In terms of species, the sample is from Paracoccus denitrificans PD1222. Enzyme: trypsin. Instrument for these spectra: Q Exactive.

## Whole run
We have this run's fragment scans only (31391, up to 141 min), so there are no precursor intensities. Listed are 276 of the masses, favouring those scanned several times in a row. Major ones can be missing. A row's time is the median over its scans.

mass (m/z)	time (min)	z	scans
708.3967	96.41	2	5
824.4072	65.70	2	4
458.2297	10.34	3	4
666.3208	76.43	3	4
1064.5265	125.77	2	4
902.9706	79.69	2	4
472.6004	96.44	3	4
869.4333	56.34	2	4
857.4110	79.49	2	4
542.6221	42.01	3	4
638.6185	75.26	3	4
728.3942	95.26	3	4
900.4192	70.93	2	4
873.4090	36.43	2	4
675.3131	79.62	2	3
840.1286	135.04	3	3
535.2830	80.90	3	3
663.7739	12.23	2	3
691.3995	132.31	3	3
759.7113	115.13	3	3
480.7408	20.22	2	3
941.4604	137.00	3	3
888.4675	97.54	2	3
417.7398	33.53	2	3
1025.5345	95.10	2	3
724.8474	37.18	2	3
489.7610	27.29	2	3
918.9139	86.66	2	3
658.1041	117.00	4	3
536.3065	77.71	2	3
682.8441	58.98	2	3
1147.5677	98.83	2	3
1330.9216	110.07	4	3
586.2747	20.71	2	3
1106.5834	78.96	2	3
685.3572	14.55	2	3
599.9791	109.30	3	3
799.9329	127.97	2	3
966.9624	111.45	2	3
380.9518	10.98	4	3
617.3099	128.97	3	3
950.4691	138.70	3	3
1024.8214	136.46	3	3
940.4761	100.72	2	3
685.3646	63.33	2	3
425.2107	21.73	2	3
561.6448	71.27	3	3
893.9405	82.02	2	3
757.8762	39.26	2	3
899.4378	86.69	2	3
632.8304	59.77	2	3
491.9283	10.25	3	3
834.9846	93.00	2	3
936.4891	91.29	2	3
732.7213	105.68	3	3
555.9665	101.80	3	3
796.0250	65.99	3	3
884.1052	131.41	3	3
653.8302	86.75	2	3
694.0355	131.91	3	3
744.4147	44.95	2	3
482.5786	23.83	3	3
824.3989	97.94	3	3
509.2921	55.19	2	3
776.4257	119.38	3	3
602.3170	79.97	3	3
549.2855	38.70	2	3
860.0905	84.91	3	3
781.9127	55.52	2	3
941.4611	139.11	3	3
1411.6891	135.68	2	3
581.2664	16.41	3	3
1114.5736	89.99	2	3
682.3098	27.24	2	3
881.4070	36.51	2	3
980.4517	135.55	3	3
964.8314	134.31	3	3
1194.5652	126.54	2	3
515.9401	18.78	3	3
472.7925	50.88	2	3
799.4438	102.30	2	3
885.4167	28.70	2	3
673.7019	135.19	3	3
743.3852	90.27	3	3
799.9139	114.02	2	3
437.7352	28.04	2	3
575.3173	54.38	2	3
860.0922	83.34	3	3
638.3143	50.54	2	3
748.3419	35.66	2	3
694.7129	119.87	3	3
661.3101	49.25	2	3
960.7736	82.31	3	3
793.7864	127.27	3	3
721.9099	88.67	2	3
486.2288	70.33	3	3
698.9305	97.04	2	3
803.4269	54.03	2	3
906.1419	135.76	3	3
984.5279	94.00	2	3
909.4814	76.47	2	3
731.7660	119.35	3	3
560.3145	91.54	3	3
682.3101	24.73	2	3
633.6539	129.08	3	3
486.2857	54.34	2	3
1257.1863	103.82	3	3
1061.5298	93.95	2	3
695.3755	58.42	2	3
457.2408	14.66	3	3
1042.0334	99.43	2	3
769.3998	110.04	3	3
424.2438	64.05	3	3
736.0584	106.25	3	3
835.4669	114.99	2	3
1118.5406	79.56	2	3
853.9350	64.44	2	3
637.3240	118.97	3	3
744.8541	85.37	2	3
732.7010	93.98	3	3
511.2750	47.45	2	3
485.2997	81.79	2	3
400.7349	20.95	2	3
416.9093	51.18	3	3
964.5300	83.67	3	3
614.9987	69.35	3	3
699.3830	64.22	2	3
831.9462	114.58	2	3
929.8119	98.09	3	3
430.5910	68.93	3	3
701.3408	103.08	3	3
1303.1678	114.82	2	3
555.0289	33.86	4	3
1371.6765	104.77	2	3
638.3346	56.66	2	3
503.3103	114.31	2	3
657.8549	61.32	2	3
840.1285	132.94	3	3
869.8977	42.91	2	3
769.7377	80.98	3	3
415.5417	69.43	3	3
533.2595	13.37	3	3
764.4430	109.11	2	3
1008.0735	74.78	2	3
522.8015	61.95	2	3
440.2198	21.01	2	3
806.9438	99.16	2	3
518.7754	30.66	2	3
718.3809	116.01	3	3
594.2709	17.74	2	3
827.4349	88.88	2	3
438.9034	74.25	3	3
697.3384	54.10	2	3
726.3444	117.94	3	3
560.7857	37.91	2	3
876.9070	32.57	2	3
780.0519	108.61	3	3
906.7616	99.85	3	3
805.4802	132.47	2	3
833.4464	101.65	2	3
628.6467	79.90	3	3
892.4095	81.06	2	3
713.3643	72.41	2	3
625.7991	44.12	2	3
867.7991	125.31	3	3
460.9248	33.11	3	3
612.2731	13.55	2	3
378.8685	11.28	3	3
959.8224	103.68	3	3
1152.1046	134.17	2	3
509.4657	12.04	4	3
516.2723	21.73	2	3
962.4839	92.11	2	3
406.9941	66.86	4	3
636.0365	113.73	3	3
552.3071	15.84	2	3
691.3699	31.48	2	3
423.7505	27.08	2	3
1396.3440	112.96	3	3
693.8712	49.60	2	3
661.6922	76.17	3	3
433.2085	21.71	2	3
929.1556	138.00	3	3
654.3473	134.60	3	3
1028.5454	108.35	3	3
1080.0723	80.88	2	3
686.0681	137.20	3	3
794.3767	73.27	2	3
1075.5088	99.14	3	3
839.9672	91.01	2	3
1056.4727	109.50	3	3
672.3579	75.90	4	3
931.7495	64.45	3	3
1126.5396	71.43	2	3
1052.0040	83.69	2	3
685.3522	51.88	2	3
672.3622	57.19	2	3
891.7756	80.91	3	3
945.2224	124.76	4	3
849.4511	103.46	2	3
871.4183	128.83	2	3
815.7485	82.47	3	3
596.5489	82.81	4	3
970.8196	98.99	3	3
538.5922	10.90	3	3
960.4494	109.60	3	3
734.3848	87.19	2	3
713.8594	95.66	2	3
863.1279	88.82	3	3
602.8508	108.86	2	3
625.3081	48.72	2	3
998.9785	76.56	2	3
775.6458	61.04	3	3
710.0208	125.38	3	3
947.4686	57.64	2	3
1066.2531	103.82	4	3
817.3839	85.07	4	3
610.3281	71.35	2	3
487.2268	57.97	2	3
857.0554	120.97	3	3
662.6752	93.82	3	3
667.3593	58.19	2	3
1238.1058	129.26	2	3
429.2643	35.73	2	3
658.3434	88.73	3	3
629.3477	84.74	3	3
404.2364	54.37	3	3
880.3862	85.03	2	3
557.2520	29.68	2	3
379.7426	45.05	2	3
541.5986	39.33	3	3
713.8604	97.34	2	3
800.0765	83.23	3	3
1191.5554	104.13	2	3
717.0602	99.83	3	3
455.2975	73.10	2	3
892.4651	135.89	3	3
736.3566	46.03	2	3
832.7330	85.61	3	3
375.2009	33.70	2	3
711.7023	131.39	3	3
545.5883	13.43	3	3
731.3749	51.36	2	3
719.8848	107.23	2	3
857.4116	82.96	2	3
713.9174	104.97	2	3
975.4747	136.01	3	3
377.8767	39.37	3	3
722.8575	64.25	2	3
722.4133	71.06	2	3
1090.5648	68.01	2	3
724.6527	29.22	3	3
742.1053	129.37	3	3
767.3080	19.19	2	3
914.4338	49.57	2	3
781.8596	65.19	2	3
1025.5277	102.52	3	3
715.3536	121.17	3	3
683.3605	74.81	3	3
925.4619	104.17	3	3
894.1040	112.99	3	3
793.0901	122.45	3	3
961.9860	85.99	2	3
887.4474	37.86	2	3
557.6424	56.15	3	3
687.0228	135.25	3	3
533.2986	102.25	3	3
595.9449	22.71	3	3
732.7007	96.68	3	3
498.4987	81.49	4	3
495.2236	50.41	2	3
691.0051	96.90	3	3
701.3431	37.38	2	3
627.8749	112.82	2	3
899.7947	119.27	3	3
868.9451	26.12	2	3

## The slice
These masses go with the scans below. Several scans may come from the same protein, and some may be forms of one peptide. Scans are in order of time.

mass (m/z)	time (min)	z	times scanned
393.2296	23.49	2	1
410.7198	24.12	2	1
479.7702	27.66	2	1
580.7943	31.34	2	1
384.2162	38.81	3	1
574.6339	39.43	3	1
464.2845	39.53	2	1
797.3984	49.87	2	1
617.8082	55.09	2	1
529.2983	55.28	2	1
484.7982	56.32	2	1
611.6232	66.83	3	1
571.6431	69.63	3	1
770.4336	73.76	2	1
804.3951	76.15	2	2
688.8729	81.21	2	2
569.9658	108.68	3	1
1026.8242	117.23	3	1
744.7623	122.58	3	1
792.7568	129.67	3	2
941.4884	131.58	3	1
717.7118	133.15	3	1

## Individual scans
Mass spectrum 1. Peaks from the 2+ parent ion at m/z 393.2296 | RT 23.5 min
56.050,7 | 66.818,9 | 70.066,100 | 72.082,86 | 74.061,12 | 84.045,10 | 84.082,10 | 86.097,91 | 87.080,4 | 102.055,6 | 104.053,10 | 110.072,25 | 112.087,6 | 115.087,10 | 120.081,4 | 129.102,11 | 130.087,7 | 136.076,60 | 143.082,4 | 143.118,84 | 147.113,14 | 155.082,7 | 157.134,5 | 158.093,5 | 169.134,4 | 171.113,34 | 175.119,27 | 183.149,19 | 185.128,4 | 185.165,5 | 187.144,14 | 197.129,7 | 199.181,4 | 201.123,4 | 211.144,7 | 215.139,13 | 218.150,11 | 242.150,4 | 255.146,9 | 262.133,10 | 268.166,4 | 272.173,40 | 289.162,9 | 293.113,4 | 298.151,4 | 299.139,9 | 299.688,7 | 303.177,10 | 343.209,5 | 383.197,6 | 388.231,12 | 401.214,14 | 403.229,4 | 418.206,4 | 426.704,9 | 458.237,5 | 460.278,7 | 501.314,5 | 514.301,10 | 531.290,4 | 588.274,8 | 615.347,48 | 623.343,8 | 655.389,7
Labelled peaks: y1 (175.119), y2 (272.173), y3 (401.214), y4 (514.301), y5 (615.347), b2 (171.113), y1-NH3 (158.093), y2-NH3 (255.146), a2 (143.118), internal TL-CO (187.144), internal TL-H2O (197.129), internal VT (201.123), internal TL (215.139), immonium P (70.066), immonium V (72.082), immonium T (74.061), immonium E-H2O (84.045), immonium L/I (86.097), immonium E (102.055), immonium R-NH3 (112.087)
Top hit: AVTLEPR - 0.80
From: Precorrin-6y C5,15-methyltransferase (Decarboxylating), CbiE subunit (Pden_2538, A1B531), if the peptide is right

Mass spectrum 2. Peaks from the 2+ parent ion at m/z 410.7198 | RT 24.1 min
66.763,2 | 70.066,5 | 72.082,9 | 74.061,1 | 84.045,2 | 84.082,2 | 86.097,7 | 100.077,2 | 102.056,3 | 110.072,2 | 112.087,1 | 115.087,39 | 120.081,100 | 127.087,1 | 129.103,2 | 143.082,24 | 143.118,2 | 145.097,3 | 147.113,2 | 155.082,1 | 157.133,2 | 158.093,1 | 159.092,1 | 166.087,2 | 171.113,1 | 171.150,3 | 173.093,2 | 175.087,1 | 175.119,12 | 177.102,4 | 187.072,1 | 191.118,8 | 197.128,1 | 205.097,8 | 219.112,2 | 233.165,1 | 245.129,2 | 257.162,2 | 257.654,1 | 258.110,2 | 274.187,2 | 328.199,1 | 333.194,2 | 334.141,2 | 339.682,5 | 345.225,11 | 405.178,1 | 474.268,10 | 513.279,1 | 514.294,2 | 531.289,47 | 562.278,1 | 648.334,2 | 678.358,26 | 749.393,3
Labelled peaks: y1 (175.119), y2 (274.187), y3 (345.225), y4 (474.268), y5 (531.289), y6 (678.358), y6^2+ (339.682), y7 (749.393), b2 (143.082), y1-NH3 (158.093), y2-NH3 (257.162), y3-NH3 (328.199), y5-H2O (513.279), a2 (115.087), internal AV-CO (143.118), internal AV (171.113), internal FG-CO (177.102), internal GE (187.072), internal AF-CO (191.118), internal FG (205.097), internal AF (219.112), internal GEA (258.110), internal FGE (334.141), internal AFGE (405.178), immonium V (72.082), immonium E-H2O (84.045), immonium E (102.056), immonium R-NH3 (112.087), immonium F (120.081)
Top hit: AAFGEAVR - 0.99
From: DSBA oxidoreductase (Pden_1819, A1B322)

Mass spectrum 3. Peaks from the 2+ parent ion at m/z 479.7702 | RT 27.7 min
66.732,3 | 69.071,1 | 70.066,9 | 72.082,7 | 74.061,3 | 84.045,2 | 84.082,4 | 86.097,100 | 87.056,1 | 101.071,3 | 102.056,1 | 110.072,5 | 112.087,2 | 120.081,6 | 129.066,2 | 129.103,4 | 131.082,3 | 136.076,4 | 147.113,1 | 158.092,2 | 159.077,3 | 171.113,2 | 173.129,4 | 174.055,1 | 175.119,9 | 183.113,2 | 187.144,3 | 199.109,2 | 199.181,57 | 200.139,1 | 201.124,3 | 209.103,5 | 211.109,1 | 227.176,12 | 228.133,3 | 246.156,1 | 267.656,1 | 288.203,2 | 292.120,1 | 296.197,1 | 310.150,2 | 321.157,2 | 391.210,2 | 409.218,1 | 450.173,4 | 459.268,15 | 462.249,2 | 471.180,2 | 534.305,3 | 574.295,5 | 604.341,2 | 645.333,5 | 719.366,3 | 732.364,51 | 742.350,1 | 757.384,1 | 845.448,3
Labelled peaks: y1 (175.119), y2 (288.203), y4 (459.268), y5 (574.295), y6 (645.333), y7 (732.364), y8 (845.448), b2 (227.176), y1-NH3 (158.092), b3-H2O (296.197), a2 (199.181), internal SA-CO (131.082), internal SA (159.077), internal IS-CO (173.129), internal IS-H2O (183.113), internal NI-CO (200.139), internal IS (201.124), internal NI (228.133), immonium L/I (86.097), immonium N (87.056), immonium R-NH3 (112.087)
Top hit: LISADGNIR - 0.99
From: DSBA oxidoreductase (Pden_1819, A1B322)

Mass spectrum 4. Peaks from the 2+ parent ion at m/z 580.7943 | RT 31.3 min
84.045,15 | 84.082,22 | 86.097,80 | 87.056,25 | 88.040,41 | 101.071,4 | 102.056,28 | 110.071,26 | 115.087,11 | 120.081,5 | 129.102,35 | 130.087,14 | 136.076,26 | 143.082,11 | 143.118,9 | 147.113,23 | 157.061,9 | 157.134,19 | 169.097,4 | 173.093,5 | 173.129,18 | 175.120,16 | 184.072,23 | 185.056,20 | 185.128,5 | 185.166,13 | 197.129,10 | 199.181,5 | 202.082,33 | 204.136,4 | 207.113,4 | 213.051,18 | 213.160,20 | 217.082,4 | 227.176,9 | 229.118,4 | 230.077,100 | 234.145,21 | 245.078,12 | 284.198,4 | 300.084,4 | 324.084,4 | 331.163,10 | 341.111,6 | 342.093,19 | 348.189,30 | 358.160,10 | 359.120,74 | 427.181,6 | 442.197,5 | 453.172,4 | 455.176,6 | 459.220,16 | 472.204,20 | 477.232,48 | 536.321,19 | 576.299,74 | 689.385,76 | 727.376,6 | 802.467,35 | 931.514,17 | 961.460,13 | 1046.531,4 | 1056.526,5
Labelled peaks: y1 (147.113), y2 (234.145), y3 (348.189), y4 (477.232), y5 (576.299), y6 (689.385), y7 (802.467), y8 (931.514), y9 (1046.531), b2 (230.077), b3 (359.120), b4 (472.204), y1-H2O (129.102), y1-NH3 (130.087), y3-NH3 (331.163), y4-H2O (459.220), b2-NH3 (213.051), b3-H2O (341.111), b3-NH3 (342.093), b4-NH3 (455.176), a1 (87.056), a2 (202.082), internal LV-CO (185.166), internal LL-CO (199.181), internal LV (213.160), internal DE-CO (217.082), internal LL (227.176), internal VE (229.118), internal DE (245.078), internal DEL (358.160), immonium E-H2O (84.045), immonium K-NH3 (84.082), immonium L/I (86.097), immonium D (88.040), immonium E (102.056)
Top hit: NDELLVENSK - 0.99
From: DSBA oxidoreductase (Pden_1819, A1B322)

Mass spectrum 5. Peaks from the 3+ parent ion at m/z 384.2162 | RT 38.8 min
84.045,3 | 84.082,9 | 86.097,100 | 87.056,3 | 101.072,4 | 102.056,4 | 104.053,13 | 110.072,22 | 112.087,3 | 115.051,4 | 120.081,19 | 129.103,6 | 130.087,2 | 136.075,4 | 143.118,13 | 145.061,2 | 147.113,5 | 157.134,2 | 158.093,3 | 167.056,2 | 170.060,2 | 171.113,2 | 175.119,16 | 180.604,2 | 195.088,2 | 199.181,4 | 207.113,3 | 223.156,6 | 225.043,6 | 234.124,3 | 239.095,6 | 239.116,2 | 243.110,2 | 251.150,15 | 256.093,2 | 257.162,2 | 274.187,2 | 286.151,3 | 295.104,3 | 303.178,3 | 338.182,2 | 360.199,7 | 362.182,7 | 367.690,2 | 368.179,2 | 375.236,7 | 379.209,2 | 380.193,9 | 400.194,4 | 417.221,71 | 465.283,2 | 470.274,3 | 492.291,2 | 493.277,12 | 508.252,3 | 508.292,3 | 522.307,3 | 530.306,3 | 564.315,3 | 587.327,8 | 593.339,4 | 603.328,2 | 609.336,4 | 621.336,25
Labelled peaks: y1 (175.119), y2 (303.178), y3 (360.199), y3^2+ (180.604), y4 (417.221), y5 (530.306), y6 (587.327), b2 (251.150), b3 (380.193), b4 (493.277), b5 (564.315), b6 (621.336), y1-NH3 (158.093), y2-NH3 (286.151), y4-NH3 (400.194), b3-H2O (362.182), b6-H2O (603.328), a2 (223.156), a4 (465.283), a6 (593.339), internal GG-CO (87.056), internal GG (115.051), internal GI-CO (143.118), internal GI (171.113), internal GGQ (243.110), immonium E-H2O (84.045), immonium L/I (86.097), immonium Q (101.072), immonium E (102.056), immonium H (110.072), immonium R-NH3 (112.087)
Top hit: HLELAGIGGQR - 0.99
From: Precorrin-6y C5,15-methyltransferase (Decarboxylating), CbiE subunit (Pden_2538, A1B531)

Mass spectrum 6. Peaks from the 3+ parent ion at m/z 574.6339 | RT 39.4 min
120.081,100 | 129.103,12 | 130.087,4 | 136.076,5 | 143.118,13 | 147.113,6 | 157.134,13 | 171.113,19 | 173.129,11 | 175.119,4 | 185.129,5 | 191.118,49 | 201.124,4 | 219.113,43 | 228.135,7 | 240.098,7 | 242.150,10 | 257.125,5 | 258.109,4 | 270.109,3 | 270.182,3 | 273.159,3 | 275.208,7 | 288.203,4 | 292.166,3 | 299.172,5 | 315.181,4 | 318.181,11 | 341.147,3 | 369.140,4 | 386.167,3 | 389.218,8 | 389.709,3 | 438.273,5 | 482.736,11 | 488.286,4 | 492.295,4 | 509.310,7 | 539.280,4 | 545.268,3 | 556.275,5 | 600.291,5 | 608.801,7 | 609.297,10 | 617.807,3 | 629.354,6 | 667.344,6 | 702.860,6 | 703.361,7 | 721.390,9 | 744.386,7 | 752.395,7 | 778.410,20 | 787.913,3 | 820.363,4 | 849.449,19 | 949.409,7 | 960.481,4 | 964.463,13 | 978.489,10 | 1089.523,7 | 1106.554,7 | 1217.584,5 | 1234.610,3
Labelled peaks: y1 (147.113), y2 (275.208), y3 (438.273), y4 (509.310), y6 (721.390), y7 (778.410), y7^2+ (389.709), y8 (849.449), y9 (978.489), y10 (1106.554), y11 (1234.610), y11^2+ (617.807), y12^2+ (667.344), y13^2+ (702.860), y14^2+ (752.395), y15^2+ (787.913), b2 (219.113), b3 (318.181), b4 (389.218), b5 (488.286), y1-H2O (129.103), y1-NH3 (130.087), y9-H2O (960.481), y10-NH3 (1089.523), y10-NH3^2+ (545.268), y11-NH3 (1217.584), y11-H2O^2+ (608.801), y11-NH3^2+ (609.297), a2 (191.118), internal AV-CO (143.118), internal AV (171.113), internal VQ (228.135), internal QE-H2O (240.098), internal QQ (257.125), internal QE (258.109), internal GPD (270.109), internal VAV (270.182), internal YK (292.166), internal AVQ (299.172), internal AGPD (341.147), internal QQE (386.167), immonium F (120.081), immonium Y (136.076), y13^2+ isotope (703.361)
Top hit: FAVAVQQEAGPDAYKK - 0.99
From: DSBA oxidoreductase (Pden_1819, A1B322)
Further peaks fit a co-eluting peptide: ALGYDHFVAR (2+, m/z 574.80): y1 (175.119), b2 (185.129), b3 (242.150), y4 (492.295), y5 (629.354), y8 (964.463)

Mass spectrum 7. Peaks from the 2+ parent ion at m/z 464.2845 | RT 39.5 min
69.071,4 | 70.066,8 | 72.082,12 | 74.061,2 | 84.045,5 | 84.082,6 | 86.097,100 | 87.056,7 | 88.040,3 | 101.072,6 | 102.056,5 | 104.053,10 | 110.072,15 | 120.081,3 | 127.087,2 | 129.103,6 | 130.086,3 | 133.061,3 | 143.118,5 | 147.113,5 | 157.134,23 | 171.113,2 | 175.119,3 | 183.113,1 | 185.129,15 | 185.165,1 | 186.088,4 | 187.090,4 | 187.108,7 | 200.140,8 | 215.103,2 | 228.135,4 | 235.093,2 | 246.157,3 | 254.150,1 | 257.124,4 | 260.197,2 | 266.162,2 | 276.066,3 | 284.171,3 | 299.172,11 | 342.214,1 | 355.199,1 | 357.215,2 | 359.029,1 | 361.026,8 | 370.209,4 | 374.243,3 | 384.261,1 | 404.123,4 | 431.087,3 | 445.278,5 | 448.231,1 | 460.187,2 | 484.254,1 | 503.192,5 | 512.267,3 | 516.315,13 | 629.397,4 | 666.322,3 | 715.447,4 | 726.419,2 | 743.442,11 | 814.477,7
Labelled peaks: y1 (147.113), y2 (260.197), y3 (374.243), y4 (445.278), y5 (516.315), y6 (629.397), y7 (743.442), y8 (814.477), b2 (185.129), b3 (299.172), y1-H2O (129.103), y1-NH3 (130.086), y3-NH3 (357.215), y7-NH3 (726.419), a2 (157.134), internal AN (186.088), internal NI-CO (200.140), internal NI (228.135), internal AAN (257.124), internal ANIA (370.209), immonium K-NH3 (84.082), immonium L/I (86.097), immonium N (87.056)
Top hit: IANIAANIK - 0.99
From: Precorrin-6y C5,15-methyltransferase (Decarboxylating), CbiE subunit (Pden_2538, A1B531)

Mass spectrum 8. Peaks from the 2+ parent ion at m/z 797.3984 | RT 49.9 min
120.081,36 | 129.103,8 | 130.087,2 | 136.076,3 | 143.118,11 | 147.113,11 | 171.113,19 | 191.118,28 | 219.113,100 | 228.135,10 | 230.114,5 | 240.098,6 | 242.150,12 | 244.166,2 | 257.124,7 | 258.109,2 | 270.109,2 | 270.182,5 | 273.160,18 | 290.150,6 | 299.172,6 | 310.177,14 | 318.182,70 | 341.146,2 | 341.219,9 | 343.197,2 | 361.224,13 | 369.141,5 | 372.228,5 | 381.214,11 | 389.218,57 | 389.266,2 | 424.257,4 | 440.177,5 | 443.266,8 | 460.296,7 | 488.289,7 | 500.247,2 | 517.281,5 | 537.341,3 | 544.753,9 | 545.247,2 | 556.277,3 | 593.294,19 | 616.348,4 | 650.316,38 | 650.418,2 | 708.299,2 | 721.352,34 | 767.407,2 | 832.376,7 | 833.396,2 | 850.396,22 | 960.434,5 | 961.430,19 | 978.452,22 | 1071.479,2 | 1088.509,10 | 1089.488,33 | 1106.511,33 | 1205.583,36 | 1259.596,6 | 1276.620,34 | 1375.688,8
Against scan 6, this peptide measures about 128.10 Da lighter. Shared peaks include scan 6's b2, b3, b4, b5 and y1. Moved by the same mass: scan 6's y3 to 310.177 (y2 here), y4 to 381.214 (y3 here), y6 to 593.294 (y5 here), y7 to 650.316 (y6 here), y8 to 721.352 (y7 here).
Labelled peaks: y1 (147.113), y2 (310.177), y3 (381.214), y5 (593.294), y6 (650.316), y7 (721.352), y8 (850.396), y9 (978.452), y10 (1106.511), y11 (1205.583), y12 (1276.620), y13 (1375.688), b2 (219.113), b3 (318.182), b4 (389.218), b5 (488.289), b6 (616.348), y1-H2O (129.103), y1-NH3 (130.087), y9-NH3 (961.430), y10-H2O (1088.509), y10-NH3 (1089.488), y10-H2O^2+ (544.753), y10-NH3^2+ (545.247), y12-NH3 (1259.596), a2 (191.118), a4 (361.224), a5 (460.296), internal AV-CO (143.118), internal AV (171.113), internal VQ (228.135), internal QE-CO (230.114), internal QE-H2O (240.098), internal AVA (242.150), internal QQ (257.124), internal QE (258.109), internal GPD (270.109), internal VAV (270.182), internal AVQ (299.172), internal AGPD (341.146), internal AVAV (341.219), immonium F (120.081), immonium Y (136.076)
Top hit: FAVAVQQEAGPDAYK - 0.99
From: DSBA oxidoreductase (Pden_1819, A1B322)

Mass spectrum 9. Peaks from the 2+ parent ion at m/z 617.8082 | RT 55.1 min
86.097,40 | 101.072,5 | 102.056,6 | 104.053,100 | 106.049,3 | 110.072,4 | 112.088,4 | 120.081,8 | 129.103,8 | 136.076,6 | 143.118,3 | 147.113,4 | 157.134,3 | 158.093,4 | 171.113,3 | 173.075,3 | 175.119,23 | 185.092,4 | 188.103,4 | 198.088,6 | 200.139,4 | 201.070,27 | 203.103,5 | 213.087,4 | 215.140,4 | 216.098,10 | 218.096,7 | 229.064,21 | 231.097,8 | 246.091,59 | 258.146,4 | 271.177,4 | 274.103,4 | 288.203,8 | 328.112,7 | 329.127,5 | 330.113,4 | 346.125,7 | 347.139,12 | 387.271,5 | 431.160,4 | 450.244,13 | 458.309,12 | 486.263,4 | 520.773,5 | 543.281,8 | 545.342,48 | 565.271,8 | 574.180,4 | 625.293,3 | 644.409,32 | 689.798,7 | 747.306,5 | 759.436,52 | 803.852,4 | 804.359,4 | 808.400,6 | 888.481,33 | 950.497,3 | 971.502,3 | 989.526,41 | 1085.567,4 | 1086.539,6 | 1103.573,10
Labelled peaks: y1 (175.119), y2 (288.203), y3 (387.271), y4 (458.309), y5 (545.342), y6 (644.409), y7 (759.436), y8 (888.481), y9 (989.526), y10 (1103.573), b2 (246.091), b3 (347.139), y1-NH3 (158.093), y2-NH3 (271.177), y9-H2O^2+ (486.263), y10-H2O (1085.567), y10-NH3 (1086.539), y10-H2O^2+ (543.281), b2-NH3 (229.064), b3-H2O (329.127), b3-NH3 (330.113), b5-NH3 (574.180), a2 (218.096), internal AV-CO (143.118), internal AV (171.113), internal NT-CO (188.103), internal NT-H2O (198.088), internal TE-CO (203.103), internal TE-H2O (213.087), internal NT (216.098), internal TE (231.097), internal VSA (258.146), internal TED-H2O (328.112), internal TED (346.125), immonium L/I (86.097), immonium E (102.056), immonium M (104.053), immonium R-NH3 (112.088)
Top hit: MNTEDVSAVLR - 0.99
From: DSBA oxidoreductase (Pden_1819, A1B322)

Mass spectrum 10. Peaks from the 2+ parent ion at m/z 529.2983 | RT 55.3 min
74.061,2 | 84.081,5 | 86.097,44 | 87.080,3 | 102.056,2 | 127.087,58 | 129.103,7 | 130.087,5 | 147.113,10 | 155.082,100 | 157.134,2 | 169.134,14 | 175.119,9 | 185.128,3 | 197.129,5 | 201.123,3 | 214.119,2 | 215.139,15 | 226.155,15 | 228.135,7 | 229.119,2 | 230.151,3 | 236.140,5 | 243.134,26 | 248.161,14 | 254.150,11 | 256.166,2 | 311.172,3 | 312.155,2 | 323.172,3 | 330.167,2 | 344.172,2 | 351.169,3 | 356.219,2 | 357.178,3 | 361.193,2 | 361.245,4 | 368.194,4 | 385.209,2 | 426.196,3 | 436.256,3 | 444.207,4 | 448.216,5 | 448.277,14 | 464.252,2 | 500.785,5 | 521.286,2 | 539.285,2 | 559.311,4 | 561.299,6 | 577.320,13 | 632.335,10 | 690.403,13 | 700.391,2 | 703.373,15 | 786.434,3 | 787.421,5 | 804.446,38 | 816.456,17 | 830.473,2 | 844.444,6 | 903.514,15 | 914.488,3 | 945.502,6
Labelled peaks: y1 (147.113), y2 (248.161), y3 (361.245), y4 (448.277), y5 (577.320), y6 (690.403), y7 (804.446), y8 (903.514), y9^2+ (500.785), b2 (155.082), b3 (254.150), b4 (368.194), y1-H2O (129.103), y1-NH3 (130.087), y2-H2O (230.151), y5-H2O (559.311), y7-H2O (786.434), y7-NH3 (787.421), b3-H2O (236.140), b4-NH3 (351.169), b5-NH3 (464.252), a2 (127.087), a3 (226.155), internal PV-CO (169.134), internal PV (197.129), internal SL (201.123), internal VN (214.119), internal LT (215.139), internal NL (228.135), internal LE (243.134), internal PVN (311.172), internal LES-H2O (312.155), internal LES (330.167), internal NLE (357.178), internal NLES (444.207), immonium T (74.061), immonium K-NH3 (84.081), immonium L/I (86.097), immonium E (102.056)
Top hit: GPVNLESLTK - 0.99
From: DSBA oxidoreductase (Pden_1819, A1B322)

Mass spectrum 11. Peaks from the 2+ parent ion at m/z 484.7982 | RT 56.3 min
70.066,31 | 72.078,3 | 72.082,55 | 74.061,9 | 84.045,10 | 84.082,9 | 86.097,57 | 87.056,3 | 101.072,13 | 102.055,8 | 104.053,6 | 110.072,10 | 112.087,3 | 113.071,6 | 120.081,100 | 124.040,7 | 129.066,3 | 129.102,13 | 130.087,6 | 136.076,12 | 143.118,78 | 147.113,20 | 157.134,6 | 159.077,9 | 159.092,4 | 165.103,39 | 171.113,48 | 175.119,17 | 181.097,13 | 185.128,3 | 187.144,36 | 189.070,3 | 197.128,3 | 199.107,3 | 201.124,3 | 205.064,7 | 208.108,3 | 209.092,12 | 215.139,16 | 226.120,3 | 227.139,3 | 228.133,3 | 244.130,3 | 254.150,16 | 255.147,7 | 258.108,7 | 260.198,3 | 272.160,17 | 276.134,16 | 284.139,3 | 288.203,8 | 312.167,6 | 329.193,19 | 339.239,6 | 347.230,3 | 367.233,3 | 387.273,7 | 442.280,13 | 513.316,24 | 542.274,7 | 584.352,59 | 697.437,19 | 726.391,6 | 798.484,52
Labelled peaks: y1 (175.119), y3 (329.193), y4 (442.280), y5 (513.316), y6 (584.352), y8 (798.484), b2 (171.113), b3 (272.160), y2-NH3 (255.147), y3-NH3 (312.167), b3-H2O (254.150), b4-H2O (367.233), a2 (143.118), internal LA-CO (157.134), internal LA (185.128), internal TL-CO (187.144), internal TL-H2O (197.128), internal VT (201.124), internal TL (215.139), immonium P (70.066), immonium V (72.082), immonium T (74.061), immonium L/I (86.097), immonium R-NH3 (112.087)
Top hit: AVTLAALGPR - 0.99
From: Precorrin-6y C5,15-methyltransferase (Decarboxylating), CbiE subunit (Pden_2538, A1B531)

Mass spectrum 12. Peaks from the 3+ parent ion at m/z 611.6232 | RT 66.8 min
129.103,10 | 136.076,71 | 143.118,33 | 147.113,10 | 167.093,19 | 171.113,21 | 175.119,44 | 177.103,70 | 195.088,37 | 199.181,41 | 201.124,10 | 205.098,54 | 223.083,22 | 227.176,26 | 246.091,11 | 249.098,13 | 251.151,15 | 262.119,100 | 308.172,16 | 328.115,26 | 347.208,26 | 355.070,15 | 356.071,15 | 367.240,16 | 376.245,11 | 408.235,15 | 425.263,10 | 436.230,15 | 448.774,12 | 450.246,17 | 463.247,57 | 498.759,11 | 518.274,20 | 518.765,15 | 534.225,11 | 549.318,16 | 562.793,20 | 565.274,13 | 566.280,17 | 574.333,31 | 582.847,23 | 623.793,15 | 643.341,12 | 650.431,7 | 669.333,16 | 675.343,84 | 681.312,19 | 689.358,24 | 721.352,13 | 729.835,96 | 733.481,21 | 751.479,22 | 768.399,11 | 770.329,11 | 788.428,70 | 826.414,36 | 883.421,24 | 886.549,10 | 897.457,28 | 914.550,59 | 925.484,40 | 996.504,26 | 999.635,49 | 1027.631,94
Labelled peaks: y1 (175.119), y5 (574.333), y6 (689.358), y7 (826.414), y8 (897.457), y10^2+ (566.280), y11^2+ (623.793), y12^2+ (681.312), y13^2+ (729.835), b2 (205.098), b3 (262.119), a2 (177.103), internal PDD (328.115)
Top hit: GFGLPDDSFAHDGQITR - 0.99
From: Precorrin-6y C5,15-methyltransferase (Decarboxylating), CbiE subunit (Pden_2538, A1B531)

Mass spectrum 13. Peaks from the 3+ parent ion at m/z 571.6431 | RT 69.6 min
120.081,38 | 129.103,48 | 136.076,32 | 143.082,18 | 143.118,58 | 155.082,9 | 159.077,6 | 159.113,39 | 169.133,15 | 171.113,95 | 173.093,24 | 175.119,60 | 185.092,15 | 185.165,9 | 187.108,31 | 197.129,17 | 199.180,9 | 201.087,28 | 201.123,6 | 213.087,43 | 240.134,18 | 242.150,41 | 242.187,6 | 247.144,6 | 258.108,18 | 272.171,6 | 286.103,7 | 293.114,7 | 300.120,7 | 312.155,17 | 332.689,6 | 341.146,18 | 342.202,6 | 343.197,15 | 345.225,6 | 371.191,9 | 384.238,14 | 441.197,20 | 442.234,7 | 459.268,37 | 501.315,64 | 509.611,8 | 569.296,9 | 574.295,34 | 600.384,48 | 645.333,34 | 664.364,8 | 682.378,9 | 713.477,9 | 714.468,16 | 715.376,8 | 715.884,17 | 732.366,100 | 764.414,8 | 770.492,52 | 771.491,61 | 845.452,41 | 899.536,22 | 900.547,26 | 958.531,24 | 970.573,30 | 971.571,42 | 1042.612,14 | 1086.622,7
Relative to scan 3, this peptide measures about 754.38 Da heavier. Shared peaks include scan 3's y1, y4, y5, y6, y7 and y8.
Labelled peaks: y1 (175.119), y4 (459.268), y5 (574.295), y6 (645.333), y7 (732.366), y8 (845.452), y9 (958.531), y10 (1086.622), y14^3+ (509.611), b2 (187.108), y3-H2O (384.238), a2 (159.113), internal SPD (300.120), internal PDV (312.155), internal PDVE (441.197), internal PDVEK (569.296), internal PDVEKL (682.378)
Top hit: VSPDVEKLISADGNIR - 0.99
From: DSBA oxidoreductase (Pden_1819, A1B322)
Further peaks fit a co-eluting peptide: VAAEGLVGVAVR (2+, m/z 570.84): b2 (171.113), b3 (242.150), y3 (345.225), b4 (371.191), y5 (501.315), y6 (600.384), y8 (770.492), y9 (899.536), y10 (970.573)

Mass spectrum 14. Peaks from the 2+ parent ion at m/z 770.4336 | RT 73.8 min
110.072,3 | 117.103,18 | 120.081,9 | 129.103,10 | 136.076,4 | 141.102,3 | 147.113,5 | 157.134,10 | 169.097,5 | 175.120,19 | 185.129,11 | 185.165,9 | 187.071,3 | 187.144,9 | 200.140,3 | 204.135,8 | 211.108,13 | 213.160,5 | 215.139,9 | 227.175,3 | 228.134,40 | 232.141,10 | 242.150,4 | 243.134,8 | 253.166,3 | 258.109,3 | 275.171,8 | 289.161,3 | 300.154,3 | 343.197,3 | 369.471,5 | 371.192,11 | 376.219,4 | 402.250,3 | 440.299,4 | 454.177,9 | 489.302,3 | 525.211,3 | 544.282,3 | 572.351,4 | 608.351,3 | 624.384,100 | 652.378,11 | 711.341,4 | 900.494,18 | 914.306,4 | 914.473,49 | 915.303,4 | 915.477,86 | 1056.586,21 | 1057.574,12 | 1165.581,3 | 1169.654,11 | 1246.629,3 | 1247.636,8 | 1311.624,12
Labelled peaks: y1 (175.120), y2 (289.161), y3 (402.250), y5 (572.351), y8 (900.494), y10 (1056.586), y11 (1169.654), b2 (185.129), b3 (242.150), b4 (371.192), a2 (157.134), a4 (343.197)
Top hit: LAGELGVEAQAVINR - 0.90
From: DSBA oxidoreductase (Pden_1819, A1B322)

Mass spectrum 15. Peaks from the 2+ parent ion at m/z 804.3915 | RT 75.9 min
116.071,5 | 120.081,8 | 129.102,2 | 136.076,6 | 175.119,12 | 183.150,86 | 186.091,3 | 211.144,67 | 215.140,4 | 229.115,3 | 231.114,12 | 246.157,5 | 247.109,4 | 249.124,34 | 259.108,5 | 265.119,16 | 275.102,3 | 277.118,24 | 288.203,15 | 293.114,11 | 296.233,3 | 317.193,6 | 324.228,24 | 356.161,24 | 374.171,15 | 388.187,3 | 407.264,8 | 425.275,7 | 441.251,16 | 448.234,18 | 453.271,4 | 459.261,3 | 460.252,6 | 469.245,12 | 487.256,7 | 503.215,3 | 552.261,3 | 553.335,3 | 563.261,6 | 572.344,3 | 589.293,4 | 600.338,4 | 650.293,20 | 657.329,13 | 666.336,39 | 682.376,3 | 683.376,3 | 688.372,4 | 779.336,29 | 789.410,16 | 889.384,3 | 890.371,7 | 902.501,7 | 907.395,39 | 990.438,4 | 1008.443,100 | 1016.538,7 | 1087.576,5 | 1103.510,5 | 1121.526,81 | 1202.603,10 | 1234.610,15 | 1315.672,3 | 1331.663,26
Labelled peaks: y1 (175.119), y2 (246.157), y3 (317.193), y4 (448.234), y5 (563.261), y6 (650.293), y7 (779.336), y8 (907.395), y9 (1008.443), y10 (1121.526), y11 (1234.610), y12 (1331.663), y12^2+ (666.336), b2 (277.118), b3 (374.171), b4 (487.256), b5 (600.338), y8-H2O (889.384), y8-NH3 (890.371), y9-H2O (990.438), y10-H2O (1103.510), y10-H2O^2+ (552.261), y12-H2O^2+ (657.329), b2-H2O (259.108), b3-H2O (356.161), b4-H2O (469.245), b6-H2O (683.376), a2 (249.124), a4 (459.261), a5 (572.344), internal PI-CO (183.150), internal PI (211.144), internal LT (215.140), internal PIL (324.228), internal PILT (425.275), internal PILTQ (553.335), internal PILTQE (682.376), immonium F (120.081)
Top hit: EFPILTQESDMAAR - 0.99
From: DSBA oxidoreductase (Pden_1819, A1B322)
Further peaks fit a co-eluting peptide: EYIDANLTVEGDLR (2+, m/z 804.40): y2 (288.203), b2 (293.114), y4 (460.252), y5 (589.293), y7 (789.410), y9 (1016.538), y10 (1087.576), y11 (1202.603)

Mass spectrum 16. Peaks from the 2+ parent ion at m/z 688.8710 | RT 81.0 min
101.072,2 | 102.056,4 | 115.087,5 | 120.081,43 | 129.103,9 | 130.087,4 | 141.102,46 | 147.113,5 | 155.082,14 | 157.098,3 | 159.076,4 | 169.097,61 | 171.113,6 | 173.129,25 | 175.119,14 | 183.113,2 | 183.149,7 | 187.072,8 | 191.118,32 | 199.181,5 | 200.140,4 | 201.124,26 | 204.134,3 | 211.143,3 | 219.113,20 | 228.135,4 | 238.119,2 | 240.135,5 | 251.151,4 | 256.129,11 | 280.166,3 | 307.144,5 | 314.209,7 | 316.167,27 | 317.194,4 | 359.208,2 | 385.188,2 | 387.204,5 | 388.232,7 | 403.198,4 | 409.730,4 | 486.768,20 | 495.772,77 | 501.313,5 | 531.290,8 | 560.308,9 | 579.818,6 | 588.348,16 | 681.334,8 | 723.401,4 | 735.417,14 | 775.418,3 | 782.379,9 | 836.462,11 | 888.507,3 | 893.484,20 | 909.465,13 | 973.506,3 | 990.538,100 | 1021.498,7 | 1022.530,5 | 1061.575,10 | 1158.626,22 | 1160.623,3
Labelled peaks: y1 (175.119), y3 (317.194), y4 (388.232), y5 (501.313), y6 (588.348), y7 (735.417), y8 (836.462), y9 (893.484), y10 (990.538), y10^2+ (495.772), y11 (1061.575), y11^2+ (531.290), y12 (1158.626), y12^2+ (579.818), b2 (219.113), b3 (316.167), b4 (387.204), y7-H2O^2+ (359.208), y8-H2O^2+ (409.730), y10-NH3 (973.506), y10-H2O^2+ (486.768), a2 (191.118), internal PA-CO (141.102), internal PG (155.082), internal GT (159.076), internal PA (169.097), internal SL-CO (173.129), internal SL-H2O (183.113), internal SL (201.124), internal PGT-H2O (238.119), internal PGT (256.129), internal PGTF (403.198), immonium F (120.081)
Top hit: AFPAPGTFSLAAAR - 0.99
From: Precorrin-6y C5,15-methyltransferase (Decarboxylating), CbiE subunit (Pden_2538, A1B531)

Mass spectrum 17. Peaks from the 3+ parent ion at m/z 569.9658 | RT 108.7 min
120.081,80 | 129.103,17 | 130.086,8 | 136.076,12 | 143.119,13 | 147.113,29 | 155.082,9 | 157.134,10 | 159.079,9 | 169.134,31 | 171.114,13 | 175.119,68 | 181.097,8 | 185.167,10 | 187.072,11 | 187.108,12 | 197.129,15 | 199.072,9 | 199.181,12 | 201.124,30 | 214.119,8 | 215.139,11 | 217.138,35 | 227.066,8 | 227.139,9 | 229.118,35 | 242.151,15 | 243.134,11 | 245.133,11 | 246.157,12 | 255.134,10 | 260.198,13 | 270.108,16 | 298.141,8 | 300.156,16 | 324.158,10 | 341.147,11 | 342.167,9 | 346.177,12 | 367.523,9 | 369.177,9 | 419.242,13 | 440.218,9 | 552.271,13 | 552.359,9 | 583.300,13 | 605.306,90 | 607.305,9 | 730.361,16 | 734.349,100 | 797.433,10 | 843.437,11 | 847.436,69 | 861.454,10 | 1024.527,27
Labelled peaks: y1 (175.119), y3 (419.242), y5 (605.306), y6 (734.349), y7 (847.436), b2 (245.133), b8 (861.454), b6-H2O (583.300), b7-H2O (730.361), b8-H2O (843.437), a2 (217.138), internal EG (187.072), internal IE-CO (215.139), internal IE (243.134), internal TPT (300.156), internal PTF (346.177), immonium F (120.081)
Top hit: IMGTPTFIIEGEMLR - 0.90
From: DSBA oxidoreductase (Pden_1819, A1B322)

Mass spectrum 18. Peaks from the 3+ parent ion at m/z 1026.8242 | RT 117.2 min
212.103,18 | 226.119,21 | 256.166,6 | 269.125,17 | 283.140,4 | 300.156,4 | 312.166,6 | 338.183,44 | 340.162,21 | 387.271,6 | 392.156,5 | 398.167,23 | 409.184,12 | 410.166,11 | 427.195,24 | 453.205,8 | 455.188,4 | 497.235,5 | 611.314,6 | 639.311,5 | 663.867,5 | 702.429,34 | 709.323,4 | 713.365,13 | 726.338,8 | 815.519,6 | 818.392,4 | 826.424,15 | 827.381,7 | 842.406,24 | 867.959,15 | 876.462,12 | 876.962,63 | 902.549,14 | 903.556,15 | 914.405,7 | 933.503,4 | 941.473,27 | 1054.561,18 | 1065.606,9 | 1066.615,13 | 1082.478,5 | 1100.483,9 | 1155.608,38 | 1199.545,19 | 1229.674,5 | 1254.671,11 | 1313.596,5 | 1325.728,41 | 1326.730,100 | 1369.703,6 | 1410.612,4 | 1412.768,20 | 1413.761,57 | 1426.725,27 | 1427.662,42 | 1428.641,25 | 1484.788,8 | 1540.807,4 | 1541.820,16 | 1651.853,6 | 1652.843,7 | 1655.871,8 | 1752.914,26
Labelled peaks: y2 (338.183), y3 (453.205), y5 (713.365), y6 (842.406), y7 (941.473), y8 (1054.561), y9 (1155.608), y10 (1254.671), y11 (1369.703), y12 (1426.725), y14 (1651.853), y14^2+ (826.424), b3 (256.166), b8 (827.381), b9 (914.405), b10 (1100.483), b11 (1199.545), b13 (1313.596), b10-H2O (1082.478), b14-NH3 (1410.612), internal GNP (269.125), internal PQG (283.140), internal NPQ (340.162), internal PQGD (398.167), internal PQGDV (497.235), y14 isotope (1652.843)
Top hit: AAIFDDGHSWVGGNPQGDVTLVEFIDYR - 0.99
From: DSBA oxidoreductase (Pden_1819, A1B322)
Further peaks fit a co-eluting peptide: DALPNGASPYYSLPAFLVR (2+, m/z 1026.04): b3 (300.156), y3 (387.271), b7 (639.311), y6 (702.429), y7 (815.519), y8 (902.549), y9 (1065.606), y11 (1325.728), y12 (1412.768)

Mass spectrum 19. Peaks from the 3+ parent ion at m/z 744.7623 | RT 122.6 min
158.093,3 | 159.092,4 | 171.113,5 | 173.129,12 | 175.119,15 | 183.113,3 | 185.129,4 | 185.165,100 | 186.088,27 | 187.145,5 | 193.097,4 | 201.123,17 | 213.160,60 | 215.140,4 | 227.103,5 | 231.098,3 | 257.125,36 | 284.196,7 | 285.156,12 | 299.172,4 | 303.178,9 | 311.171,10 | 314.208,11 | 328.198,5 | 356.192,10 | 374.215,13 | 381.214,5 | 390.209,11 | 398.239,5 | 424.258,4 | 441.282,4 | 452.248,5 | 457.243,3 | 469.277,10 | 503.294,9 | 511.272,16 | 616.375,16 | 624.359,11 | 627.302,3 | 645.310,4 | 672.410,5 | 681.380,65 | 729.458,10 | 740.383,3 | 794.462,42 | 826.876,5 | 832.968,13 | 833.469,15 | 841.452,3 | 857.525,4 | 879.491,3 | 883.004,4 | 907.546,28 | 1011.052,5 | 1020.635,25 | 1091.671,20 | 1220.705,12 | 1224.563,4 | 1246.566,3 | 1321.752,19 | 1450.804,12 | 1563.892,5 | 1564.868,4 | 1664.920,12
Labelled peaks: y1 (175.119), y2 (303.178), y3 (374.215), y4 (511.272), y5 (624.359), y6 (681.380), y7 (794.462), y8 (907.546), y9 (1020.635), y10 (1091.671), y11 (1220.705), y12 (1321.752), y13 (1450.804), y14 (1563.892), y15 (1664.920), y15^2+ (832.968), b2 (213.160), b3 (284.196), b4 (398.239), b5 (469.277), y1-NH3 (158.093), b4-NH3 (381.214), b5-NH3 (452.248), a2 (185.165), a5 (441.282), internal VA (171.113), internal VT-CO (173.129), internal VT-H2O (183.113), internal AL (185.129), internal AN (186.088), internal TL-CO (187.145), internal VT (201.123), internal TL (215.140), internal ET (231.098), internal ANA (257.125), internal VAN (285.156), internal VTL (314.208), internal VANA (356.192), y15^2+ isotope (833.469)
Top hit: LVANAVTLETEALLIGLHAQR - 0.99
From: Precorrin-6y C5,15-methyltransferase (Decarboxylating), CbiE subunit (Pden_2538, A1B531)

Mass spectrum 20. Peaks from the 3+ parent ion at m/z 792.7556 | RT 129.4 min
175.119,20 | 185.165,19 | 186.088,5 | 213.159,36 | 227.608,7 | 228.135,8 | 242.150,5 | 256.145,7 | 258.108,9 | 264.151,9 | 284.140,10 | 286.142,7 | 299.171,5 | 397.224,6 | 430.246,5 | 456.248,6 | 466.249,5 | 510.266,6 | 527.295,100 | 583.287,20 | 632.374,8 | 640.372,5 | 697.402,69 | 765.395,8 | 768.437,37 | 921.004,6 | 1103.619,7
Labelled peaks: y1 (175.119), y4 (430.246), y5 (527.295), y5^2+ (264.151), y7 (697.402), y8 (768.437), b5 (583.287), y5-NH3 (510.266), b7-H2O (765.395), internal IQ (242.150), internal PW-CO (256.145), internal QE (258.108), internal PW (284.140), internal DGL (286.142), internal GIQ (299.171), internal PWL (397.224)
Top hit: ADPWLSIIGIQEDGLAGLPPASR - 0.90
From: Precorrin-6y C5,15-methyltransferase (Decarboxylating), CbiE subunit (Pden_2538, A1B531)

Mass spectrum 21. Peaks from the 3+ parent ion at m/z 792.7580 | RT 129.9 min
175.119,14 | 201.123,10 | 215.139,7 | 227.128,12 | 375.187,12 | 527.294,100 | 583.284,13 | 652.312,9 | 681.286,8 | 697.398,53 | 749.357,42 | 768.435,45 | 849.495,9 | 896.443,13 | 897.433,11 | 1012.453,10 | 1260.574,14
The same precursor as scan 20. Recurring here: scan 20's b5, y1, y5, y7 and y8.
Labelled peaks: y1 (175.119), y5 (527.294), y7 (697.398), y8 (768.435), b5 (583.284), b6-H2O (652.312), internal LS (201.123)
Top hit: ADPWLSIIGIQEDGLAGLPPASR - 0.60
From: Precorrin-6y C5,15-methyltransferase (Decarboxylating), CbiE subunit (Pden_2538, A1B531), if the peptide is right

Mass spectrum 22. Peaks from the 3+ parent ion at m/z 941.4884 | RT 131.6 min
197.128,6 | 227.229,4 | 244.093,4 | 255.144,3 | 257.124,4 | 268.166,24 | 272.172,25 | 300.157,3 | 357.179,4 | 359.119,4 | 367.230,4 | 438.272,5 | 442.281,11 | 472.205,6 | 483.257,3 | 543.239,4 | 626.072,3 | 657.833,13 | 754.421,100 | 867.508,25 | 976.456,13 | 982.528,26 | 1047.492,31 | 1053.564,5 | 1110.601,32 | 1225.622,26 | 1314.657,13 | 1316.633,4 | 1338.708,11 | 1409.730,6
Labelled peaks: y2 (272.172), y4 (442.281), y8 (754.421), y9 (867.508), y10 (982.528), y11 (1053.564), y12 (1110.601), y13 (1225.622), y14 (1338.708), y15 (1409.730), b3 (257.124), b9 (976.456), b10 (1047.492), b13 (1314.657), y2-NH3 (255.144), y10-NH3^2+ (483.257), internal PV (197.128), internal DGA (244.093), internal APV (268.166), internal ALD (300.157), internal ALDG (357.179), internal DGAD (359.119), internal PVAVA (438.272)
Top hit: AQGFALDC(cam)IAPVAVALDGADLPSGAGLPR - 0.99
From: Precorrin-6y C5,15-methyltransferase (Decarboxylating), CbiE subunit (Pden_2538, A1B531)

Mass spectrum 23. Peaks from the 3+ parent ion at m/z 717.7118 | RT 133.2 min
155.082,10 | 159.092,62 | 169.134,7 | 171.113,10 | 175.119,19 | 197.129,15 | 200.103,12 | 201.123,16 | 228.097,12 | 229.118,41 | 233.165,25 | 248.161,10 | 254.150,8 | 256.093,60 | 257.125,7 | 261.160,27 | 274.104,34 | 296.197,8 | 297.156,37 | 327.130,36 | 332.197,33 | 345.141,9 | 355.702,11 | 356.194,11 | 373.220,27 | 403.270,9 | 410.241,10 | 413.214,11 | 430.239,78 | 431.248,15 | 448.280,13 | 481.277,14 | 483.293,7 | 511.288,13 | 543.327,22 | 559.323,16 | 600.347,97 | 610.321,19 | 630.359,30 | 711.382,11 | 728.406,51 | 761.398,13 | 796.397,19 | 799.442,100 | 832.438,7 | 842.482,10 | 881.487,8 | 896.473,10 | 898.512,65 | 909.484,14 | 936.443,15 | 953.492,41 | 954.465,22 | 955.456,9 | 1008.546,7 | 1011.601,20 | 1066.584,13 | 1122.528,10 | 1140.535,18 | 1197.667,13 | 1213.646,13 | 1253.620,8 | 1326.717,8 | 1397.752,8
Labelled peaks: y1 (175.119), y3 (373.220), y4 (430.239), y5 (543.327), y6 (600.347), y7 (728.406), y8 (799.442), y9 (898.512), y10 (1011.601), y11 (1197.667), y12 (1326.717), y13 (1397.752), b3 (274.104), b4 (345.141), b11 (1140.535), b12 (1253.620), y3-NH3 (356.194), y4-NH3 (413.214), y7-NH3 (711.382), y7-H2O^2+ (355.702), y9-NH3 (881.487), b3-H2O (256.093), b4-H2O (327.130), b10-H2O (936.443), b11-H2O (1122.528), internal GP (155.082), internal VA (171.113), internal AQ (200.103), internal AQG (257.125), internal PAQ (297.156), internal PAQL (410.241), internal PAQLA (481.277), internal PAQLAE (610.321), immonium W (159.092)
Top hit: DGTAPAQLAEWLVAQGLGPTR - 0.99
From: Precorrin-6y C5,15-methyltransferase (Decarboxylating), CbiE subunit (Pden_2538, A1B531)

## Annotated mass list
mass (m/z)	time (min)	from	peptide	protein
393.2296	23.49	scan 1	AVTLEPR (uncertain)	Precorrin-6y C5,15-methyltransferase (Decarboxylating), CbiE subunit (A1B531), if the peptide is right
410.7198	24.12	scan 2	AAFGEAVR	DSBA oxidoreductase (A1B322)
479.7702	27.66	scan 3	LISADGNIR	DSBA oxidoreductase (A1B322)
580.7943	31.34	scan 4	NDELLVENSK	DSBA oxidoreductase (A1B322)
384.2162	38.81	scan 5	HLELAGIGGQR	Precorrin-6y C5,15-methyltransferase (Decarboxylating), CbiE subunit (A1B531)
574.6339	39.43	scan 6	FAVAVQQEAGPDAYKK	DSBA oxidoreductase (A1B322)
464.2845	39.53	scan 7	IANIAANIK	Precorrin-6y C5,15-methyltransferase (Decarboxylating), CbiE subunit (A1B531)
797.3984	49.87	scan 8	FAVAVQQEAGPDAYK	DSBA oxidoreductase (A1B322)
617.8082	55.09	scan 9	MNTEDVSAVLR	DSBA oxidoreductase (A1B322)
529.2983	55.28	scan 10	GPVNLESLTK	DSBA oxidoreductase (A1B322)
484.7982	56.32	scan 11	AVTLAALGPR	Precorrin-6y C5,15-methyltransferase (Decarboxylating), CbiE subunit (A1B531)
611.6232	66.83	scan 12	GFGLPDDSFAHDGQITR	Precorrin-6y C5,15-methyltransferase (Decarboxylating), CbiE subunit (A1B531)
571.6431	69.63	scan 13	VSPDVEKLISADGNIR	DSBA oxidoreductase (A1B322)
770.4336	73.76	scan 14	LAGELGVEAQAVINR	DSBA oxidoreductase (A1B322)
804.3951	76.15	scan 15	EFPILTQESDMAAR	DSBA oxidoreductase (A1B322)
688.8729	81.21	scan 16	AFPAPGTFSLAAAR	Precorrin-6y C5,15-methyltransferase (Decarboxylating), CbiE subunit (A1B531)
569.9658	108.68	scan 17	IMGTPTFIIEGEMLR	DSBA oxidoreductase (A1B322)
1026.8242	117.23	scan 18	AAIFDDGHSWVGGNPQGDVTLVEFIDYR	DSBA oxidoreductase (A1B322)
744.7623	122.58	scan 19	LVANAVTLETEALLIGLHAQR	Precorrin-6y C5,15-methyltransferase (Decarboxylating), CbiE subunit (A1B531)
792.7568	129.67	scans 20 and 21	ADPWLSIIGIQEDGLAGLPPASR	Precorrin-6y C5,15-methyltransferase (Decarboxylating), CbiE subunit (A1B531)
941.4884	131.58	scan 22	AQGFALDC(cam)IAPVAVALDGADLPSGAGLPR	Precorrin-6y C5,15-methyltransferase (Decarboxylating), CbiE subunit (A1B531)
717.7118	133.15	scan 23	DGTAPAQLAEWLVAQGLGPTR	Precorrin-6y C5,15-methyltransferase (Decarboxylating), CbiE subunit (A1B531)

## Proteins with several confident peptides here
- Scans 2, 3, 4, 6, 8, 9, 10, 13, 14, 15, 17 and 18: 12 peptides of DSBA oxidoreductase (Pden_1819, A1B322). These scans cover residues 31-38, 66-103, 110-125, 130-159, 169-204 and 215-229 of its 250 residues.
- Scans 5, 7, 11, 12, 16, 19, 20, 22 and 23: 9 peptides of Precorrin-6y C5,15-methyltransferase (Decarboxylating), CbiE subunit (Pden_2538, A1B531). These scans cover residues 2-24, 39-49, 98-111, 148-168, 187-232, 237-246, 282-290 and 337-357 of its 390 residues. Scans 1 and 21 may belong here too.